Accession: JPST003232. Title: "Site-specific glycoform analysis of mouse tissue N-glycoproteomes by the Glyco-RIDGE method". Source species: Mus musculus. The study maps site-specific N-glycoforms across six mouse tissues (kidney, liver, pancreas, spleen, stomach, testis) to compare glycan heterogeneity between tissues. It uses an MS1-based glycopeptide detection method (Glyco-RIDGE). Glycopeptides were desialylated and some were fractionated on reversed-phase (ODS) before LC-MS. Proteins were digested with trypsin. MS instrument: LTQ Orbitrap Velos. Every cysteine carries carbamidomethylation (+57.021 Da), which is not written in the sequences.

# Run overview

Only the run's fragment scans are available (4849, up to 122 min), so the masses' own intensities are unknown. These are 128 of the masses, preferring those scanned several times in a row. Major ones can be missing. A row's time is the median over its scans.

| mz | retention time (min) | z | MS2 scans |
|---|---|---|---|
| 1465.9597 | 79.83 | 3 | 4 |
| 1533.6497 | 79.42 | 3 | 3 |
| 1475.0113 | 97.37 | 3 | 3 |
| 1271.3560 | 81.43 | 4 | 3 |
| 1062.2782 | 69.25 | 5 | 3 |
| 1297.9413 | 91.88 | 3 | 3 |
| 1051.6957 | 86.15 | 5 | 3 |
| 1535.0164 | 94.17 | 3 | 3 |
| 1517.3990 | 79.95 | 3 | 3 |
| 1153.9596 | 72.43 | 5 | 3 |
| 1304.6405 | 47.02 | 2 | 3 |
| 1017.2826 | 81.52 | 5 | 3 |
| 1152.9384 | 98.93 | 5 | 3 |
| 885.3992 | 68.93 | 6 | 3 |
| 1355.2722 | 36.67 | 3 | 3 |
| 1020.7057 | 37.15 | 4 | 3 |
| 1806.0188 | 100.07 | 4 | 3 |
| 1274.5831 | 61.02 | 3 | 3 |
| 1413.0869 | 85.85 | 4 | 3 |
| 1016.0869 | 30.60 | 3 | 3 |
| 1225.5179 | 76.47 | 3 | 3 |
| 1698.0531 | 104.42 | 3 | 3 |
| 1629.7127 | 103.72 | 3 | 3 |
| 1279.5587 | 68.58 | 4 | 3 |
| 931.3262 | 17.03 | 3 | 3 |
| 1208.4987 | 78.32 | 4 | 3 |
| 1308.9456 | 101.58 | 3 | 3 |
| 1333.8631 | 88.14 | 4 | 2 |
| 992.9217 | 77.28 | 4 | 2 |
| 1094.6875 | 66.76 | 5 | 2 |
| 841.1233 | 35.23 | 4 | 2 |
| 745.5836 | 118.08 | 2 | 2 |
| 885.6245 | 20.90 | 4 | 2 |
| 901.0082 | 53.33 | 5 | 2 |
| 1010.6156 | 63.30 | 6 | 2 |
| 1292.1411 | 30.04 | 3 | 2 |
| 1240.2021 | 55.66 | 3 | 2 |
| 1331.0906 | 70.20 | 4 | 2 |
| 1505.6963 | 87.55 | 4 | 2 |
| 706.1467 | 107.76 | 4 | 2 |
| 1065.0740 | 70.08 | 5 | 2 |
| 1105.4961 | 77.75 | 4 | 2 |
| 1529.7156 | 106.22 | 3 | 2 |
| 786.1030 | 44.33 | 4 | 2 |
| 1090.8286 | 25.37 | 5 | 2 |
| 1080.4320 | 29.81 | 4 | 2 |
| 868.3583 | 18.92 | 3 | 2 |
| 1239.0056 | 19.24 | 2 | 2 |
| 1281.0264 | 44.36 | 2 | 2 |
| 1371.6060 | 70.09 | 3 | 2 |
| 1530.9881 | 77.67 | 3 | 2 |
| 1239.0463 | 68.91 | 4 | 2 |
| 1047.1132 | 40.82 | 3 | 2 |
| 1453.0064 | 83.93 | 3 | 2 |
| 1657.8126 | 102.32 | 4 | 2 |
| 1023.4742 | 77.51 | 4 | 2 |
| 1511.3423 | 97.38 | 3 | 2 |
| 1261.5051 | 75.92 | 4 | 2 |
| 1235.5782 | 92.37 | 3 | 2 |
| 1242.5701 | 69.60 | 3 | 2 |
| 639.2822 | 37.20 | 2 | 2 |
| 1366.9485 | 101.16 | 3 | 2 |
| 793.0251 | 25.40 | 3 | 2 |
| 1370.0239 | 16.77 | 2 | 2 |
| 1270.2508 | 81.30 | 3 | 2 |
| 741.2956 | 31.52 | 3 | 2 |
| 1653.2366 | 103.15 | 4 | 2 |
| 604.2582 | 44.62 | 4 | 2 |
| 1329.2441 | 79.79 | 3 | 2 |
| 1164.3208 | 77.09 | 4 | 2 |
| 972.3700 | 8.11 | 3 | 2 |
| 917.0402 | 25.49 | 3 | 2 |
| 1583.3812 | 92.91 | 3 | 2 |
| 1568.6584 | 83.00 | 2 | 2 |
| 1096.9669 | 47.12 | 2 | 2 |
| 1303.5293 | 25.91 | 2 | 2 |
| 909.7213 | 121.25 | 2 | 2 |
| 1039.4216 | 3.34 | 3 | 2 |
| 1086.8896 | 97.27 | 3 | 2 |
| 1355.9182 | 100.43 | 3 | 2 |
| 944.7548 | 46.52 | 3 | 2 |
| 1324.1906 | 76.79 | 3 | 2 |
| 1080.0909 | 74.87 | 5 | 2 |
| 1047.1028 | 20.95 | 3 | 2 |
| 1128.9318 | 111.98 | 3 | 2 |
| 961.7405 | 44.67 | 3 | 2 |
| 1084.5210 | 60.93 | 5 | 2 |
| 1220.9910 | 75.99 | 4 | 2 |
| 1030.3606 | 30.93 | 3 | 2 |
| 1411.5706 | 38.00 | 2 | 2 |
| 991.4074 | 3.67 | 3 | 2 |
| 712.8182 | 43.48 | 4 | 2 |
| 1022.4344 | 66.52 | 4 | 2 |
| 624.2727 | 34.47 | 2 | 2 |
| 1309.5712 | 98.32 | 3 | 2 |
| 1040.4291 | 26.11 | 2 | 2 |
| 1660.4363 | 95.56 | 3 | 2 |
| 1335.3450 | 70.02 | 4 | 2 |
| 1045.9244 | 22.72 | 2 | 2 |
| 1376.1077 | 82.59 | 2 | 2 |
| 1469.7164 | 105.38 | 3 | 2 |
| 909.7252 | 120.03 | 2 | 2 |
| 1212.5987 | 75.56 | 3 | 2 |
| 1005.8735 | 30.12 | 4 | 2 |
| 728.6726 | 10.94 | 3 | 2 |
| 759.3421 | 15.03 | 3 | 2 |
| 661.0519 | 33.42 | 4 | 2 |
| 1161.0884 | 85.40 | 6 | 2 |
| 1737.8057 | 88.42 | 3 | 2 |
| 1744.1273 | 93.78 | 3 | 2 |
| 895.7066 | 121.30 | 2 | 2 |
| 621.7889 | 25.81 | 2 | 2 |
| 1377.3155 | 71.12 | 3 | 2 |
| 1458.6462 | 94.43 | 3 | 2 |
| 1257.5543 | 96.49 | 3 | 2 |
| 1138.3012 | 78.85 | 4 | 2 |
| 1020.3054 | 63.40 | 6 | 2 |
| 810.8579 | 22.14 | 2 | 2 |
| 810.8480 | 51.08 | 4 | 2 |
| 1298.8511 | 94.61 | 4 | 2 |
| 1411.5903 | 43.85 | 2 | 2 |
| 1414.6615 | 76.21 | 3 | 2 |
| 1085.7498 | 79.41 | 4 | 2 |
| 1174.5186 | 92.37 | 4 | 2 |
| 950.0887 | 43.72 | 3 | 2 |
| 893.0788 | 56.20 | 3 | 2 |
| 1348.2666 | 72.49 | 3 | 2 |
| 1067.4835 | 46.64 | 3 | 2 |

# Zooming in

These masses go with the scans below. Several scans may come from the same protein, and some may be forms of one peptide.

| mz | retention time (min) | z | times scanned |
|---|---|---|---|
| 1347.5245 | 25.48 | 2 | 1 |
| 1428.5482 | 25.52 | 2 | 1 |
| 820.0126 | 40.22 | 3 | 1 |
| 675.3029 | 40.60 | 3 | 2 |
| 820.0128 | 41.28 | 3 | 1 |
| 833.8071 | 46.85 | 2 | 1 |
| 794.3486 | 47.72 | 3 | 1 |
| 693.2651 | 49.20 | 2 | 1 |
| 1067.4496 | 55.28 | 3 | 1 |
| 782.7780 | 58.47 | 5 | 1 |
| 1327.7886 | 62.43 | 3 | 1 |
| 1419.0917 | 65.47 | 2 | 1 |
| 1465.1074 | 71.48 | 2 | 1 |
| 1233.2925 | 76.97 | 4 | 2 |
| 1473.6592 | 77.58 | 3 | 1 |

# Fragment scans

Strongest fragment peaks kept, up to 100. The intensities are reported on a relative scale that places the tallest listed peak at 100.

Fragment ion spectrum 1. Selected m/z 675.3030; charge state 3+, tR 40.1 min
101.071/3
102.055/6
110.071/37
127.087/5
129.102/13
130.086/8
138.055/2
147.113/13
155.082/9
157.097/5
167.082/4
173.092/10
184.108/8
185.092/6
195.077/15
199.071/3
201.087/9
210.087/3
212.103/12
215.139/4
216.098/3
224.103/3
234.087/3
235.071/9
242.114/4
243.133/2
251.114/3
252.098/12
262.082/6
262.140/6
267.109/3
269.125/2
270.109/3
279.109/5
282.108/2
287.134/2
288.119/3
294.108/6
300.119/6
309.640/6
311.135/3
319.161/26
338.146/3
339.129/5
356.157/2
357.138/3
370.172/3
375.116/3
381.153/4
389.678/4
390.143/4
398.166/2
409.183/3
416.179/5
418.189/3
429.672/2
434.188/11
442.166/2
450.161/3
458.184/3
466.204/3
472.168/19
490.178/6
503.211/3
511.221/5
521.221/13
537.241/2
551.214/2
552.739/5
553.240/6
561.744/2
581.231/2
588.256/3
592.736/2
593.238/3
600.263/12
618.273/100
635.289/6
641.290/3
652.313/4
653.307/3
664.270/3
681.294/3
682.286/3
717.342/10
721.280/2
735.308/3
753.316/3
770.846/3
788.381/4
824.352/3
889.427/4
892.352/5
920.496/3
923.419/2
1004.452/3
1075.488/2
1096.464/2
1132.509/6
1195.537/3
Labelled peaks: y1 +K at 147.113, y2 +D at 262.140, y3 +G at 319.161, y4 +D at 434.188, y5 +S at 521.221, y6 +P at 618.273, y6 2+ at 309.640, y7 +V at 717.342, y8 +A at 788.381, y9 +T at 889.427, y10 +D at 1004.452, y11 +A at 1075.488, y12 +G at 1132.509, y13 2+ +H at 635.289, y16 2+ +AAE at 770.846, b2 +NP at 212.103, b3 +G at 269.125, b4 +S at 356.157, y1-H2O at 129.102, y1-NH3 at 130.086, y4-H2O at 416.179, y5-H2O at 503.211, y6-H2O at 600.263, b2-NH3 at 195.077, b3-H2O at 251.114, b3-NH3 at 252.098, b4-H2O at 338.146, b4-NH3 at 339.129, b5-H2O at 466.204, b6-H2O at 537.241, a2 at 184.108, int. PG-CO at 127.087, int. PG at 155.082, int. PS-CO at 157.097, int. PS-H2O at 167.082, int. TA at 173.092, int. PS at 185.092, int. AE at 201.087, int. SQ at 216.098, int. PGS-H2O at 224.103, int. PGS at 242.114, int. EH at 267.109, int. ADT-H2O at 270.109, int. PSD-H2O at 282.108, int. SQA at 287.134, int. ADT at 288.119, int. PSD at 300.119, int. PSDG at 357.138, int. PGSQ at 370.172, int. SDGD at 375.116, int. HGAD at 381.153, int. AAEH at 409.183, int. PSDGD at 472.168, imm. Q at 101.071, imm. E at 102.055, imm. H at 110.071
Possible peptides:
1. NPGSQAAEHGADTAVPSDGDK (almost certain)

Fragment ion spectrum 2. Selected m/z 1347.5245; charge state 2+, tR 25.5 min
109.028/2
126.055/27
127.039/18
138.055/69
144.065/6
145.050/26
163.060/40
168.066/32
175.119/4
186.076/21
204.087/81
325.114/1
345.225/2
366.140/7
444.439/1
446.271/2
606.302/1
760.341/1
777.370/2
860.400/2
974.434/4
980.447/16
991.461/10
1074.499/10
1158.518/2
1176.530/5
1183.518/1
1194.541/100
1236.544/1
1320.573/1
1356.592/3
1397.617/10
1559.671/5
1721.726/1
Labelled peaks: y1 +R at 175.119, y3 +GL at 345.225, y4 +T at 446.271, y5 +C at 606.302, y7 +GN at 777.370, y7-NH3 at 760.341, oxonium HexNAc fragment at 138.055, oxonium HexNAc fragment at 144.065, oxonium HexNAc-2H2O at 168.066, oxonium HexNAc-H2O at 186.076, oxonium HexNAc at 204.087, oxonium HexHexNAc at 366.140, Y0 at 991.461, Y1 at 1194.541, Y2 at 1397.617, Y3 at 1559.671, Y4 at 1721.726
Possible peptides:
1. VDGN[+1702.5813]CTGLR (highly likely)

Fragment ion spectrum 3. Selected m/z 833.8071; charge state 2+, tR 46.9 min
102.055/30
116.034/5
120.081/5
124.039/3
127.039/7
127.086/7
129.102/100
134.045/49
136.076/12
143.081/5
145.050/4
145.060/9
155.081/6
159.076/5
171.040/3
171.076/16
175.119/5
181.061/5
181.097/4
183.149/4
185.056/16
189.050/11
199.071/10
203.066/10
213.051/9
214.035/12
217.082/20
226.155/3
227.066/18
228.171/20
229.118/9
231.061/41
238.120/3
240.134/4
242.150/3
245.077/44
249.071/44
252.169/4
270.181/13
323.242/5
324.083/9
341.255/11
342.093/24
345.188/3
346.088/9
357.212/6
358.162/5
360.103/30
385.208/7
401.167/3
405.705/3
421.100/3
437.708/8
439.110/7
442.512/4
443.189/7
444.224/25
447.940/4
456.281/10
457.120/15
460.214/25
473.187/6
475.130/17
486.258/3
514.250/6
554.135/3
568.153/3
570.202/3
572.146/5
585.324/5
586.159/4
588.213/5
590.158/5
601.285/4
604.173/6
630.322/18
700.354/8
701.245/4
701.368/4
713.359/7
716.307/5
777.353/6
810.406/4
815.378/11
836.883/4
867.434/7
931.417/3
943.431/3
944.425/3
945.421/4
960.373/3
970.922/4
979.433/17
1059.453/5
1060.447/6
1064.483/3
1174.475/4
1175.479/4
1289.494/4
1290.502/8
Labelled peaks: y1 +D at 134.045, y2 +D at 249.071, b2 +VK at 228.171, b3 +L at 341.255, b4 +D at 456.281, b5 +E at 585.324, b6 +D at 700.354, b7 +D at 815.378, b8 +E at 944.425, b9 +D at 1059.453, b10 +D at 1174.475, b11 +D at 1289.494, y1-H2O at 116.034, y2-H2O at 231.061, y3-H2O at 360.103, y4-H2O at 475.130, y5-H2O at 590.158, b3-H2O at 323.242, int. DDD at 346.088, int. KLD at 357.212, int. LDE at 358.162, int. LDED at 473.187, int. KLDE at 486.258, imm. E at 102.055, b8 isotope at 945.421, b9 isotope at 1060.447, b10 isotope at 1175.479
Possible peptides:
1. VKLDEDDEDDDEDD (almost certain)

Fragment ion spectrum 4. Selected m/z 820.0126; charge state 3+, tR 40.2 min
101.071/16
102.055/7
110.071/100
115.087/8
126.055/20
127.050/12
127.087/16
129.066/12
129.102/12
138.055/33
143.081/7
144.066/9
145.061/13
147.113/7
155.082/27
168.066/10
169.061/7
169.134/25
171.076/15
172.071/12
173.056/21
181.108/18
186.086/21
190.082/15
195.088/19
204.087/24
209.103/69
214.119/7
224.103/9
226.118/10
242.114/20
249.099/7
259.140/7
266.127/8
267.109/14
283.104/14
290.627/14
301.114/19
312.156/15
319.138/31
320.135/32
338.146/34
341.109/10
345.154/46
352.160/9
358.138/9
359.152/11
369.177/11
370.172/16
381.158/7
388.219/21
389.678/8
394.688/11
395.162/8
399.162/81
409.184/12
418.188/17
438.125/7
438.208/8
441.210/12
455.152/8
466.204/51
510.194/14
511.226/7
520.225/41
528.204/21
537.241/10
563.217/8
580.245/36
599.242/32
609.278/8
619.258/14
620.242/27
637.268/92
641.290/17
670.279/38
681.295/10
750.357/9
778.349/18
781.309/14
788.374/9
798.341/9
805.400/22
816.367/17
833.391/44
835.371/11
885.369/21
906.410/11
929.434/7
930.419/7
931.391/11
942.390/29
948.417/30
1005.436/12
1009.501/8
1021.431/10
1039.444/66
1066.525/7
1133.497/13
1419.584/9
Labelled peaks: y4 at 399.162, y5 +E at 528.204, y6 +A at 599.242, y7 +A at 670.279, y8 +Q at 798.341, y9 +S at 885.369, y10 +G at 942.390, y11 +P at 1039.444, y11 2+ at 520.225, b2 +HA at 209.103, b3 +E at 338.146, b4 +Q at 466.204, b5 +N at 580.245, b5 2+ at 290.627, b6 +G at 637.268, b6 2+ at 319.138, b8 +PV at 833.391, b9 +D at 948.417, b10 +G at 1005.436, b11 +Q at 1133.497, b14 +GDN at 1419.584, y5-H2O at 510.194, y8-NH3 at 781.309, y11-H2O at 1021.431, b3-H2O at 320.135, b5-NH3 at 563.217, b6-H2O at 619.258, b6-NH3 at 620.242, b7-NH3 2+ at 359.152, b8-NH3 at 816.367, b9-NH3 at 931.391, a2 at 181.108, a4 at 438.208, a6 at 609.278, a8 at 805.400, int. AA-CO at 115.087, int. GS-H2O at 127.050, int. GP-CO at 127.087, int. GA at 129.066, int. AA at 143.081, int. GS at 145.061, int. GP at 155.082, int. NG at 172.071, int. DG at 173.056, int. GQ at 186.086, int. HG at 195.088, int. PGS-H2O at 224.103, int. PGS at 242.114, int. EH-H2O at 249.099, int. HGA at 266.127, int. EH at 267.109, int. DGQ at 301.114, int. PVD at 312.156, int. DGQG at 358.138, int. GPVD at 369.177, int. PGSQ at 370.172, int. AAEH at 409.184, int. PGSQA at 441.210, imm. Q at 101.071, imm. E at 102.055, imm. H at 110.071
Possible peptides:
1. HAEQNGPVDGQGDNPGSQAAEHGAD (almost certain)

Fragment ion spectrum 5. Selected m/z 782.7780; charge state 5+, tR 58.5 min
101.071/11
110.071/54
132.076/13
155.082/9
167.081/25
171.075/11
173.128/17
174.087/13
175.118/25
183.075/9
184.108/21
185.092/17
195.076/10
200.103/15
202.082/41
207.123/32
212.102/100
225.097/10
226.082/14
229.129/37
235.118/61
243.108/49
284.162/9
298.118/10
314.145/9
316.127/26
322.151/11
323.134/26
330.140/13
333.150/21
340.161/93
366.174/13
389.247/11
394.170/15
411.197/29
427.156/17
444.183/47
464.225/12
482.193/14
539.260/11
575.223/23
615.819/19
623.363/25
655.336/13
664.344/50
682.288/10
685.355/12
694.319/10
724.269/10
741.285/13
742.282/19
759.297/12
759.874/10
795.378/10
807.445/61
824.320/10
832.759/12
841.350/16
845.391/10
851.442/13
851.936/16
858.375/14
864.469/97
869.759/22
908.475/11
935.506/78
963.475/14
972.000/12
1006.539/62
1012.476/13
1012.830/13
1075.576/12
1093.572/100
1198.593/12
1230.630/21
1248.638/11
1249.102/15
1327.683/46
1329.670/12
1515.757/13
Labelled peaks: y1 +R at 175.118, y3 +TL at 389.247, y5 +PH at 623.363, y7 +PS at 807.445, y8 +G at 864.469, y9 +A at 935.506, y10 +A at 1006.539, y11 +S at 1093.572, y12 +H at 1230.630, y12 2+ at 615.819, y13 +P at 1327.683, y13 2+ at 664.344, y15 +ST at 1515.757, y17 2+ +SV at 851.442, y19 2+ +QL at 972.000, y25 3+ at 832.759, b2 +NS at 202.082, b3 +N at 316.127, b4 +Q at 444.183, b5 +M at 575.223, y11-H2O at 1075.576, y13-H2O 2+ at 655.336, b3-H2O at 298.118, b4-NH3 at 427.156, b7-H2O at 759.297, b8-H2O at 858.375, a2 at 174.087, int. GP at 155.082, int. PS-H2O at 167.081, int. PN-CO at 184.108, int. PS at 185.092, int. QA at 200.103, int. PH-CO at 207.123, int. PN at 212.102, int. SH at 225.097, int. PH at 235.118, int. NQ at 243.108, int. NQA at 314.145, int. PHS at 322.151, int. SNQ at 330.140, int. PNQ at 340.161, int. PNQA at 411.197, int. PHSAA at 464.225, int. PNQAQ at 539.260, imm. Q at 101.071, imm. H at 110.071, y17 2+ isotope at 851.936
Possible peptides:
1. NSNQMTTVPNQAQTGGNSHQLSVSTPHSAAGPSPHTLR (highly likely)

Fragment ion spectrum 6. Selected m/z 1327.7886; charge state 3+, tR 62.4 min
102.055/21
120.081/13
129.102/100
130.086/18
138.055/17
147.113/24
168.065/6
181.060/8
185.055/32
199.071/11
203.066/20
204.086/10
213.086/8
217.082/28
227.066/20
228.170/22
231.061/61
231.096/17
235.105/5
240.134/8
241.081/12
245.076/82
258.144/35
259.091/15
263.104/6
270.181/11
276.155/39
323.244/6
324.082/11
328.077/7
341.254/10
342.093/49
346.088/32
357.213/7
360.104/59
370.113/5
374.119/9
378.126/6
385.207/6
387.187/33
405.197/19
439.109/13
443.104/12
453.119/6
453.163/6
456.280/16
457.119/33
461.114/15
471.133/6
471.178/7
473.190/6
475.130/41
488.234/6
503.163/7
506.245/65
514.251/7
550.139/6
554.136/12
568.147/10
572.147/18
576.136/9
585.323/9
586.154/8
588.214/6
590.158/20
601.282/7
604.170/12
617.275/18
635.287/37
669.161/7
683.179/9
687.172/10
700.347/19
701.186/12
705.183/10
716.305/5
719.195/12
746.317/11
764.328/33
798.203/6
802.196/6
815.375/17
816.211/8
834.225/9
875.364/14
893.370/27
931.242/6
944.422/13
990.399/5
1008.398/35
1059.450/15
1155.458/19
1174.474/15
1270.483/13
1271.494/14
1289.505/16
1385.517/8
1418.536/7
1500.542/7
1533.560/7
Relative to scan 3, the neutral mass is about 2314.74 Da heavier. Recurring here: that scan's b4, b5, b6, b7, b8, b9, b10 and b11.
Labelled peaks: y1 +K at 147.113, y2 +E at 276.155, y3 +E at 405.197, y4 +T at 506.245, y5 +E at 635.287, y6 +E at 764.328, y7 +E at 893.370, y8 +D at 1008.398, y9 +F at 1155.458, y10 +D at 1270.483, y11 +D at 1385.517, y12 +D at 1500.542, b2 +VK at 228.170, b3 +L at 341.254, b4 +D at 456.280, b5 +E at 585.323, b6 +D at 700.347, b7 +D at 815.375, b8 +E at 944.422, b9 +D at 1059.450, b10 +D at 1174.474, b11 +D at 1289.505, b12 +E at 1418.536, b13 +D at 1533.560, y1-H2O at 129.102, y1-NH3 at 130.086, y2-H2O at 258.144, y3-H2O at 387.187, y4-H2O at 488.234, y5-H2O at 617.275, y6-H2O at 746.317, y7-H2O at 875.364, b3-H2O at 323.244, b11-H2O at 1271.494, int. DED-H2O at 342.093, int. DDD at 346.088, int. KLD at 357.213, int. DED at 360.104, int. DEE at 374.119, int. DDF at 378.126, int. DDDD at 461.114, int. LDED at 473.190, int. DEDD at 475.130, int. DEEE at 503.163, imm. E at 102.055, imm. F at 120.081
Possible peptides:
1. VKLDEDDEDDDEDDEDDEDDDDDDFDEEETEEK (almost certain)

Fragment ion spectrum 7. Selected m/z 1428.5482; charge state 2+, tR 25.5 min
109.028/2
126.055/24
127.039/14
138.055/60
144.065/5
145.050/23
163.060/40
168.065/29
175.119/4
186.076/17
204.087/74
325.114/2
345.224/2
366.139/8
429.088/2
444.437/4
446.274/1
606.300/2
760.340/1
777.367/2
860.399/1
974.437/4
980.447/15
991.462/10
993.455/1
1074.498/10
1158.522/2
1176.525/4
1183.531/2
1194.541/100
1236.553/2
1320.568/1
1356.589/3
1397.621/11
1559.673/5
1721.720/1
Labelled peaks: y1 +R at 175.119, y3 +GL at 345.224, y4 +T at 446.274, y5 +C at 606.300, y7 +GN at 777.367, y7-NH3 at 760.340, oxonium HexNAc fragment at 138.055, oxonium HexNAc fragment at 144.065, oxonium HexNAc-2H2O at 168.065, oxonium HexNAc-H2O at 186.076, oxonium HexNAc at 204.087, oxonium HexHexNAc at 366.139, Y0 at 991.462, Y1 at 1194.541, Y2 at 1397.621, Y3 at 1559.673, Y4 at 1721.720
Possible peptides:
1. VDGN[+1864.6342]CTGLR (highly likely)

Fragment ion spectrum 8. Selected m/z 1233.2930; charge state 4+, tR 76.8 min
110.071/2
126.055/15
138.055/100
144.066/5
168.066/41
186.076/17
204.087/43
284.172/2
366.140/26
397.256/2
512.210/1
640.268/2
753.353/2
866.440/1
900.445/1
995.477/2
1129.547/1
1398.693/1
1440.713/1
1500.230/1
Labelled peaks: y2 +HK at 284.172, y3 +I at 397.256, y8 at 900.445, y10 +TQ at 1129.547, b5 at 512.210, b6 +Q at 640.268, b7 +I at 753.353, b8 +L at 866.440, b9 +E at 995.477, b13 at 1440.713, oxonium HexNAc fragment at 138.055, oxonium HexNAc fragment at 144.066, oxonium HexNAc-2H2O at 168.066, oxonium HexNAc-H2O at 186.076, oxonium HexNAc at 204.087, oxonium HexHexNAc at 366.140, Y0 2+ at 1398.693, Y1 2+ at 1500.230, imm. H at 110.071
Possible peptides:
1. GDTHTQILEGLQFNLTQTSEADIHK, glycosylated (about 2134 Da of glycan, composition uncertain) (highly likely)

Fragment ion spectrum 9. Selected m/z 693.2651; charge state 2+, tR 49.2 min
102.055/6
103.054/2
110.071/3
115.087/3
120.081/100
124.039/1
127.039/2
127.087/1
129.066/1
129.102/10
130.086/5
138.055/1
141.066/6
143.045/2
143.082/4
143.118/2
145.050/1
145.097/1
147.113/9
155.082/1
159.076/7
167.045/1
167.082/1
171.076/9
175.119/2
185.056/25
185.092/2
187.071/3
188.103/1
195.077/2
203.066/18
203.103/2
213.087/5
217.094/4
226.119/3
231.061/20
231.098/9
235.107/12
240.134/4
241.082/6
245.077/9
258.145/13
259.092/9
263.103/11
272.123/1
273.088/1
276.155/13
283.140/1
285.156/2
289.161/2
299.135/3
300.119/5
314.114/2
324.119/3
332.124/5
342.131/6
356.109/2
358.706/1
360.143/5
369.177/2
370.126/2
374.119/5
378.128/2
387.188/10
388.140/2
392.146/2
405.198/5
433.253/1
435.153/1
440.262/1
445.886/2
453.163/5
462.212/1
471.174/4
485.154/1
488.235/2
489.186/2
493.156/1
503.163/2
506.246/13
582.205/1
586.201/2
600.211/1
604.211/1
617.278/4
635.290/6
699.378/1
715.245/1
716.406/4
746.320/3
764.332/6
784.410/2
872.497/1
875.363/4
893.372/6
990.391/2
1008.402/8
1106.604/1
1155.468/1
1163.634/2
Compared with scan 6, this peptide measures about 2595.83 Da lighter. Shared peaks include that scan's y2, y3, y4, y5, y6, y7, y8 and y9.
Labelled peaks: y1 +K at 147.113, y2 +E at 276.155, y3 +E at 405.198, y4 +T at 506.246, y5 +E at 635.290, y6 +E at 764.332, y7 +E at 893.372, y8 +D at 1008.402, y9 +F at 1155.468, b2 +DD at 231.061, b3 +F at 378.128, b4 +D at 493.156, y1-H2O at 129.102, y1-NH3 at 130.086, y2-H2O at 258.145, y3-H2O at 387.188, y4-H2O at 488.235, y5-H2O at 617.278, y6-H2O at 746.320, y7-H2O at 875.363, y8-H2O at 990.391, a2 at 203.066, int. ET-CO at 203.103, int. ET-H2O at 213.087, int. ET at 231.098, int. DF-CO at 235.107, int. EE-H2O at 241.082, int. DE at 245.077, int. EE at 259.092, int. DF at 263.103, int. EET-H2O at 342.131, int. DEE-H2O at 356.109, int. EET at 360.143, int. DEE at 374.119, int. FDE at 392.146, int. EEET at 489.186, int. DEEE at 503.163, imm. E at 102.055, imm. F at 120.081
Possible peptides:
1. DDFDEEETEEK (almost certain)

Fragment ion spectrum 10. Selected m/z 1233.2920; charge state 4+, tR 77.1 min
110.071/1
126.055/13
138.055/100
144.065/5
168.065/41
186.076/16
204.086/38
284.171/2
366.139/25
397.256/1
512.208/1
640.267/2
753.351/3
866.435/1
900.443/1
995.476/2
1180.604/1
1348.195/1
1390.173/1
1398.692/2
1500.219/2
Labelled peaks: y2 +HK at 284.171, y3 +I at 397.256, y8 at 900.443, b5 at 512.208, b6 +Q at 640.267, b7 +I at 753.351, b8 +L at 866.435, b9 +E at 995.476, oxonium HexNAc fragment at 138.055, oxonium HexNAc fragment at 144.065, oxonium HexNAc-2H2O at 168.065, oxonium HexNAc-H2O at 186.076, oxonium HexNAc at 204.086, oxonium HexHexNAc at 366.139, Y0 2+ at 1398.692, Y1 2+ at 1500.219, imm. H at 110.071
Possible peptides:
1. GDTHTQILEGLQFNLTQTSEADIHK plus an N-glycan near 2134 Da; its composition is open (highly likely)

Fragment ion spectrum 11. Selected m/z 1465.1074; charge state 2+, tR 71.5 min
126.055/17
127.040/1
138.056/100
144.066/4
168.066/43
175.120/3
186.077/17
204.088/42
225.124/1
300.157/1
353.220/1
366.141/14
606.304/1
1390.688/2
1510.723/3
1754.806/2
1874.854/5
Labelled peaks: nothing assigned
Possible peptides: unassigned

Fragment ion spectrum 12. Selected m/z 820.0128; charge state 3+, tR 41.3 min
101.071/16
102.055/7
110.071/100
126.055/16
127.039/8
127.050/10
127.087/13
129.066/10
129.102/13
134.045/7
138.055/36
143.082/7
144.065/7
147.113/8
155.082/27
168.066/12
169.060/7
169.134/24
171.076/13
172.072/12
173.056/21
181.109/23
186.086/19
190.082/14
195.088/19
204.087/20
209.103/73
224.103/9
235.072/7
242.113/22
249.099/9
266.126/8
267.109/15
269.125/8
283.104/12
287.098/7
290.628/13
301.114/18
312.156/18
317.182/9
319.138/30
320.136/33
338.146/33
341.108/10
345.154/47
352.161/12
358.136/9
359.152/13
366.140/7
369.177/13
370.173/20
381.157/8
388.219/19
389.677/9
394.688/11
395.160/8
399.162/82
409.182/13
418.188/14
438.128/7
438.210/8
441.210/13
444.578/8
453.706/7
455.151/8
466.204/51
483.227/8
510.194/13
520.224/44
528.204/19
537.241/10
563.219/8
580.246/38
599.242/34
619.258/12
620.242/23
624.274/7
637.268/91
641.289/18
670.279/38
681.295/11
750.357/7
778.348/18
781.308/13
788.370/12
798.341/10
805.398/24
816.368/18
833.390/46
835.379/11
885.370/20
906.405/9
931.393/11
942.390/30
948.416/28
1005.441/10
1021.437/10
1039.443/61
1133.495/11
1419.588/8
The same precursor as scan 4. Shared peaks include that scan's y5, y6, y7, y8, y9, y10, y11 and y11 2+.
Labelled peaks: y1 +D at 134.045, y4 +HGA at 399.162, y5 +E at 528.204, y6 +A at 599.242, y7 +A at 670.279, y8 +Q at 798.341, y9 +S at 885.370, y10 +G at 942.390, y11 +P at 1039.443, y11 2+ at 520.224, b2 +HA at 209.103, b3 +E at 338.146, b4 +Q at 466.204, b5 +N at 580.246, b5 2+ at 290.628, b6 +G at 637.268, b6 2+ at 319.138, b8 +PV at 833.390, b9 +D at 948.416, b10 +G at 1005.441, b11 +Q at 1133.495, b14 +GDN at 1419.588, y5-H2O at 510.194, y8-NH3 at 781.308, y11-H2O at 1021.437, b3-H2O at 320.136, b5-NH3 at 563.219, b6-H2O at 619.258, b6-NH3 at 620.242, b7-NH3 2+ at 359.152, b8-NH3 at 816.368, b9-NH3 at 931.393, a2 at 181.109, a4 at 438.210, a8 at 805.398, int. GP-CO at 127.087, int. GA at 129.066, int. AA at 143.082, int. GP at 155.082, int. NG at 172.072, int. DG at 173.056, int. GQ at 186.086, int. HG at 195.088, int. PGS-H2O at 224.103, int. PGS at 242.113, int. EH-H2O at 249.099, int. HGA at 266.126, int. EH at 267.109, int. NGP at 269.125, int. GDN at 287.098, int. DGQ at 301.114, int. PVD at 312.156, int. DGQG at 358.136, int. GPVD at 369.177, int. PGSQ at 370.173, int. AAEH at 409.182, int. PGSQA at 441.210, imm. Q at 101.071, imm. E at 102.055, imm. H at 110.071
Possible peptides:
1. HAEQNGPVDGQGDNPGSQAAEHGAD (almost certain)

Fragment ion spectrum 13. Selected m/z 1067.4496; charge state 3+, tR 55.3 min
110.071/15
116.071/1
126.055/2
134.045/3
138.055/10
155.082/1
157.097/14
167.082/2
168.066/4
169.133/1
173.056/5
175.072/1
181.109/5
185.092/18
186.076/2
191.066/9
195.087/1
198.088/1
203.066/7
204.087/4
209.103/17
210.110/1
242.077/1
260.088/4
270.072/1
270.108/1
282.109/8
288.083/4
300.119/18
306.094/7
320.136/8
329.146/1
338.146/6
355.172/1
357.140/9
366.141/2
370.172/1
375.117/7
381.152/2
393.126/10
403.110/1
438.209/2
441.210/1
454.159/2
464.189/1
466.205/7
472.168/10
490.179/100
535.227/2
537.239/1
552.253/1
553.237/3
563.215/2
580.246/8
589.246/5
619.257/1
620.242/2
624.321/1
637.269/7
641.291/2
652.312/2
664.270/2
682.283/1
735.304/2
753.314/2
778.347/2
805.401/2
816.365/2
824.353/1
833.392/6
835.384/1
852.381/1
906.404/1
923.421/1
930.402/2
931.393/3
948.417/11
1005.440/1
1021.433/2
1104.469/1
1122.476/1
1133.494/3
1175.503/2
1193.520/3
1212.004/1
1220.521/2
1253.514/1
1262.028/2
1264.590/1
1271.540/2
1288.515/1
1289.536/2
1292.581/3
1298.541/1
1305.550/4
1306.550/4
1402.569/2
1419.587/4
Compared with scan 12, this peptide measures about 742.31 Da heavier. Shared peaks include scan 12's b5, b6, b8, b9, b10, b11, b14 and y1.
Labelled peaks: y1 +D at 134.045, y2 +G at 191.066, y3 +D at 306.094, y4 +S at 393.126, y5 +P at 490.179, y6 +V at 589.246, b2 +HA at 209.103, b3 +E at 338.146, b4 +Q at 466.205, b5 +N at 580.246, b6 +G at 637.269, b8 +PV at 833.392, b9 +D at 948.417, b10 +G at 1005.440, b11 +Q at 1133.494, b13 +GD at 1305.550, b14 +N at 1419.587, b19 2+ at 930.402, b25 2+ at 1220.521, b27 2+ +TA at 1306.550, y2-H2O at 173.056, y3-H2O at 288.083, y4-H2O at 375.117, y5-H2O at 472.168, b3-H2O at 320.136, b6-H2O at 619.257, b6-NH3 at 620.242, b8-NH3 at 816.365, b9-NH3 at 931.393, b13-NH3 at 1288.515, b14-NH3 at 1402.569, b21-H2O 2+ at 1021.433, b25-NH3 2+ at 1212.004, b26-H2O 2+ at 1262.028, a2 at 181.109, a4 at 438.209, a5 at 552.253, a8 at 805.401, int. GP at 155.082, int. PS-CO at 157.097, int. PS-H2O at 167.082, int. SD-CO at 175.072, int. PS at 185.092, int. HG at 195.087, int. SD at 203.066, int. SDG-H2O at 242.077, int. SDG at 260.088, int. PSD-H2O at 282.109, int. PSD at 300.119, int. AEQ at 329.146, int. PSDG at 357.140, int. PGSQ at 370.172, int. HGAD at 381.152, int. PGSQA at 441.210, imm. H at 110.071
Possible peptides:
1. HAEQNGPVDGQGDNPGSQAAEHGADTAVPSDGD (almost certain)

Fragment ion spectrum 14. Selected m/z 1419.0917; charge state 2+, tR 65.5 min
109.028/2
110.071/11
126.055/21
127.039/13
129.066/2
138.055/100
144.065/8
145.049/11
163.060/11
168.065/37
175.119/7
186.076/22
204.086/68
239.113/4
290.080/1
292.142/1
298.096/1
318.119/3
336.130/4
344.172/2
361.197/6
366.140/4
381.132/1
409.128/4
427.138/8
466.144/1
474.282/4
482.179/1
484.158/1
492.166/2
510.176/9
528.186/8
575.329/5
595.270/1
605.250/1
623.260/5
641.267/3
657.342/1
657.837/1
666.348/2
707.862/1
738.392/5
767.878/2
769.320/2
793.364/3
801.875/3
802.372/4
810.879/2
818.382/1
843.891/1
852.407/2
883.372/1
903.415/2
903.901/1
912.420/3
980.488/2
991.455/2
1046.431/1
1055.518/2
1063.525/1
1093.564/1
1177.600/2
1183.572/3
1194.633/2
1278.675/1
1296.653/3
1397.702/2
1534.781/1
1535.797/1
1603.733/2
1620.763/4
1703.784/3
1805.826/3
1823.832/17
Labelled peaks: y1 +R at 175.119, y2 +W at 361.197, y3 +L at 474.282, y4 +T at 575.329, y5 +Y at 738.392, y7 +QN at 980.488, y8 +I at 1093.564, y9 +T at 1194.633, y10 2+ +H at 666.348, b2 +EC at 290.080, b3 +H at 427.138, b5 +TI at 641.267, b6 +Q at 769.320, b7 +N at 883.372, b8 +Y at 1046.431, y2-NH3 at 344.172, y9-NH3 at 1177.600, y10-H2O 2+ at 657.342, y10-NH3 2+ at 657.837, b3-H2O at 409.128, b4-H2O at 510.176, b5-H2O at 623.260, oxonium HexNAc fragment at 138.055, oxonium HexNAc fragment at 144.065, oxonium HexNAc-2H2O at 168.065, oxonium HexNAc-H2O at 186.076, oxonium HexNAc at 204.086, oxonium HexHexNAc at 366.140, oxonium Hex2HexNAc at 528.186, Y0 2+ at 810.879, Y1 2+ at 912.420, Y0 at 1620.763, Y1 at 1823.832, int. HT at 239.113, int. CH at 298.096, imm. H at 110.071
Possible peptides:
1. ECHTIQN[+1216.4229]YTLWR (highly likely)

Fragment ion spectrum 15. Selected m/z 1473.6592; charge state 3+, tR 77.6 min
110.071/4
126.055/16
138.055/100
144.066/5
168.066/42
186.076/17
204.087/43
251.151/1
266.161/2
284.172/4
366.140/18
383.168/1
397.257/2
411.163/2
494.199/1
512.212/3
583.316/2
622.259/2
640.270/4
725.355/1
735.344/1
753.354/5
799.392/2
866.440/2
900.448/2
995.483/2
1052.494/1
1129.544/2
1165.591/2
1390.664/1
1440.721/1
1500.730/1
Labelled peaks: nothing assigned
Possible peptides: no peptide assigned

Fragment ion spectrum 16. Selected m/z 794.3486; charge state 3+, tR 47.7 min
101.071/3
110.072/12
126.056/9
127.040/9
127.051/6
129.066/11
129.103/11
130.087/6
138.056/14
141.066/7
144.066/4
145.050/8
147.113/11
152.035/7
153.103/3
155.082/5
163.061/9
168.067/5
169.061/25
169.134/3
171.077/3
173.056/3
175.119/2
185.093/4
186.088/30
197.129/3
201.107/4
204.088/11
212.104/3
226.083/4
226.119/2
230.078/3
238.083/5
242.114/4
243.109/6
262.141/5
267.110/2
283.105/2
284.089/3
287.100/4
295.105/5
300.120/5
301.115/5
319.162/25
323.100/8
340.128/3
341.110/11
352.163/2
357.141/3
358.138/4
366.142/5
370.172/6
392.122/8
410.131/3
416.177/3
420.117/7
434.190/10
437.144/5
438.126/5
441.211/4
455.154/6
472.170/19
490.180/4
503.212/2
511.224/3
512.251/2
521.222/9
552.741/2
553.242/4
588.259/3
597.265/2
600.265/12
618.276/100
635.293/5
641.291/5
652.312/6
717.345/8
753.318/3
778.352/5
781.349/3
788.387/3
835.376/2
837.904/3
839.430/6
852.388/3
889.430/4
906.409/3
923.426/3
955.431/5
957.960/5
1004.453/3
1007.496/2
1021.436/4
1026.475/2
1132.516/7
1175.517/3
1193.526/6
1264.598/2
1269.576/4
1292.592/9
Compared with scan 1, the neutral mass is about 357.14 Da heavier. Recurring here: that scan's y5, y6, y7, y8, y9, y10, y12 and y13 2+.
Labelled peaks: y1 +K at 147.113, y2 +D at 262.141, y3 +G at 319.162, y4 +D at 434.190, y5 +S at 521.222, y6 +P at 618.276, y7 +V at 717.345, y8 +A at 788.387, y9 +T at 889.430, y10 +D at 1004.453, y12 +GA at 1132.516, y13 +H at 1269.576, y13 2+ at 635.293, y20 2+ at 955.431, b2 +GQ at 186.088, b3 +G at 243.109, b4 +D at 358.138, y1-H2O at 129.103, y1-NH3 at 130.087, y4-H2O at 416.177, y5-H2O at 503.212, y6-H2O at 600.265, b2-NH3 at 169.061, b3-NH3 at 226.083, b4-H2O at 340.128, b4-NH3 at 341.110, b5-NH3 at 455.154, int. GA at 129.066, int. PG at 155.082, int. VP-CO at 169.134, int. GD at 173.056, int. PS at 185.093, int. VP at 197.129, int. NP at 212.104, int. DN at 230.078, int. PGS at 242.114, int. EH at 267.110, int. GDN at 287.100, int. PSD at 300.120, int. QGD at 301.115, int. PSDG at 357.141, int. PGSQ at 370.172, int. PGSQA at 441.211, int. PSDGD at 472.170, int. PGSQAA at 512.251, imm. Q at 101.071, imm. H at 110.072
Possible peptides:
1. GQGDNPGSQAAEHGADTAVPSDGDK (almost certain)

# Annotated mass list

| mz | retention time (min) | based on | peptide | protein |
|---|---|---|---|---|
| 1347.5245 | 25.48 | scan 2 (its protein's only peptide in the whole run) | VDGN[+1702.5813]CTGLR | Amy2a5 (rests on one peptide) |
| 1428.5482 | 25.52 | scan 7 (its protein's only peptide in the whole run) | VDGN[+1864.6342]CTGLR | Amy2a5 (rests on one peptide) |
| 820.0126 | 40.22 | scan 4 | HAEQNGPVDGQGDNPGSQAAEHGAD | Hspa4 |
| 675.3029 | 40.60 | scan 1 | NPGSQAAEHGADTAVPSDGDK | Hspa4 |
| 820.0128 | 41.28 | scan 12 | HAEQNGPVDGQGDNPGSQAAEHGAD | Hspa4 |
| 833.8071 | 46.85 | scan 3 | VKLDEDDEDDDEDD | Npm1 |
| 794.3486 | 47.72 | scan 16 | GQGDNPGSQAAEHGADTAVPSDGDK | Hspa4 |
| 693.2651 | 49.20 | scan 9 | DDFDEEETEEK | Npm1 |
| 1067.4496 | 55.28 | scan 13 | HAEQNGPVDGQGDNPGSQAAEHGADTAVPSDGD | Hspa4 |
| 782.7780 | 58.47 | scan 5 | NSNQMTTVPNQAQTGGNSHQLSVSTPHSAAGPSPHTLR | Arhgap17 |
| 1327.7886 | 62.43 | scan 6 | VKLDEDDEDDDEDDEDDEDDDDDDFDEEETEEK | Npm1 |
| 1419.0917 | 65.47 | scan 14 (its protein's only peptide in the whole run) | ECHTIQN[+1216.4229]YTLWR | Ctsz (rests on one peptide) |
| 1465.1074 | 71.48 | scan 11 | unlabelled | - |
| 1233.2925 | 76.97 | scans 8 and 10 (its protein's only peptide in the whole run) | GDTHTQILEGLQFNLTQTSEADIHK, glycosylated (about 2134 Da of glycan, composition uncertain) | Serpina1b (or a close relative) (rests on one peptide) |
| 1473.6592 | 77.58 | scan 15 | unlabelled | - |

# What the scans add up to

- Scans 1, 4, 12, 13 and 16: 4 peptides of Heat shock 70 kDa protein 4 (Hspa4, Q61316). These scans cover residues 800-833 of its 841 residues.
- Scans 3, 6 and 9: 3 peptides of Nucleophosmin (Npm1, Q61937). These scans cover residues 156-188 of its 292 residues.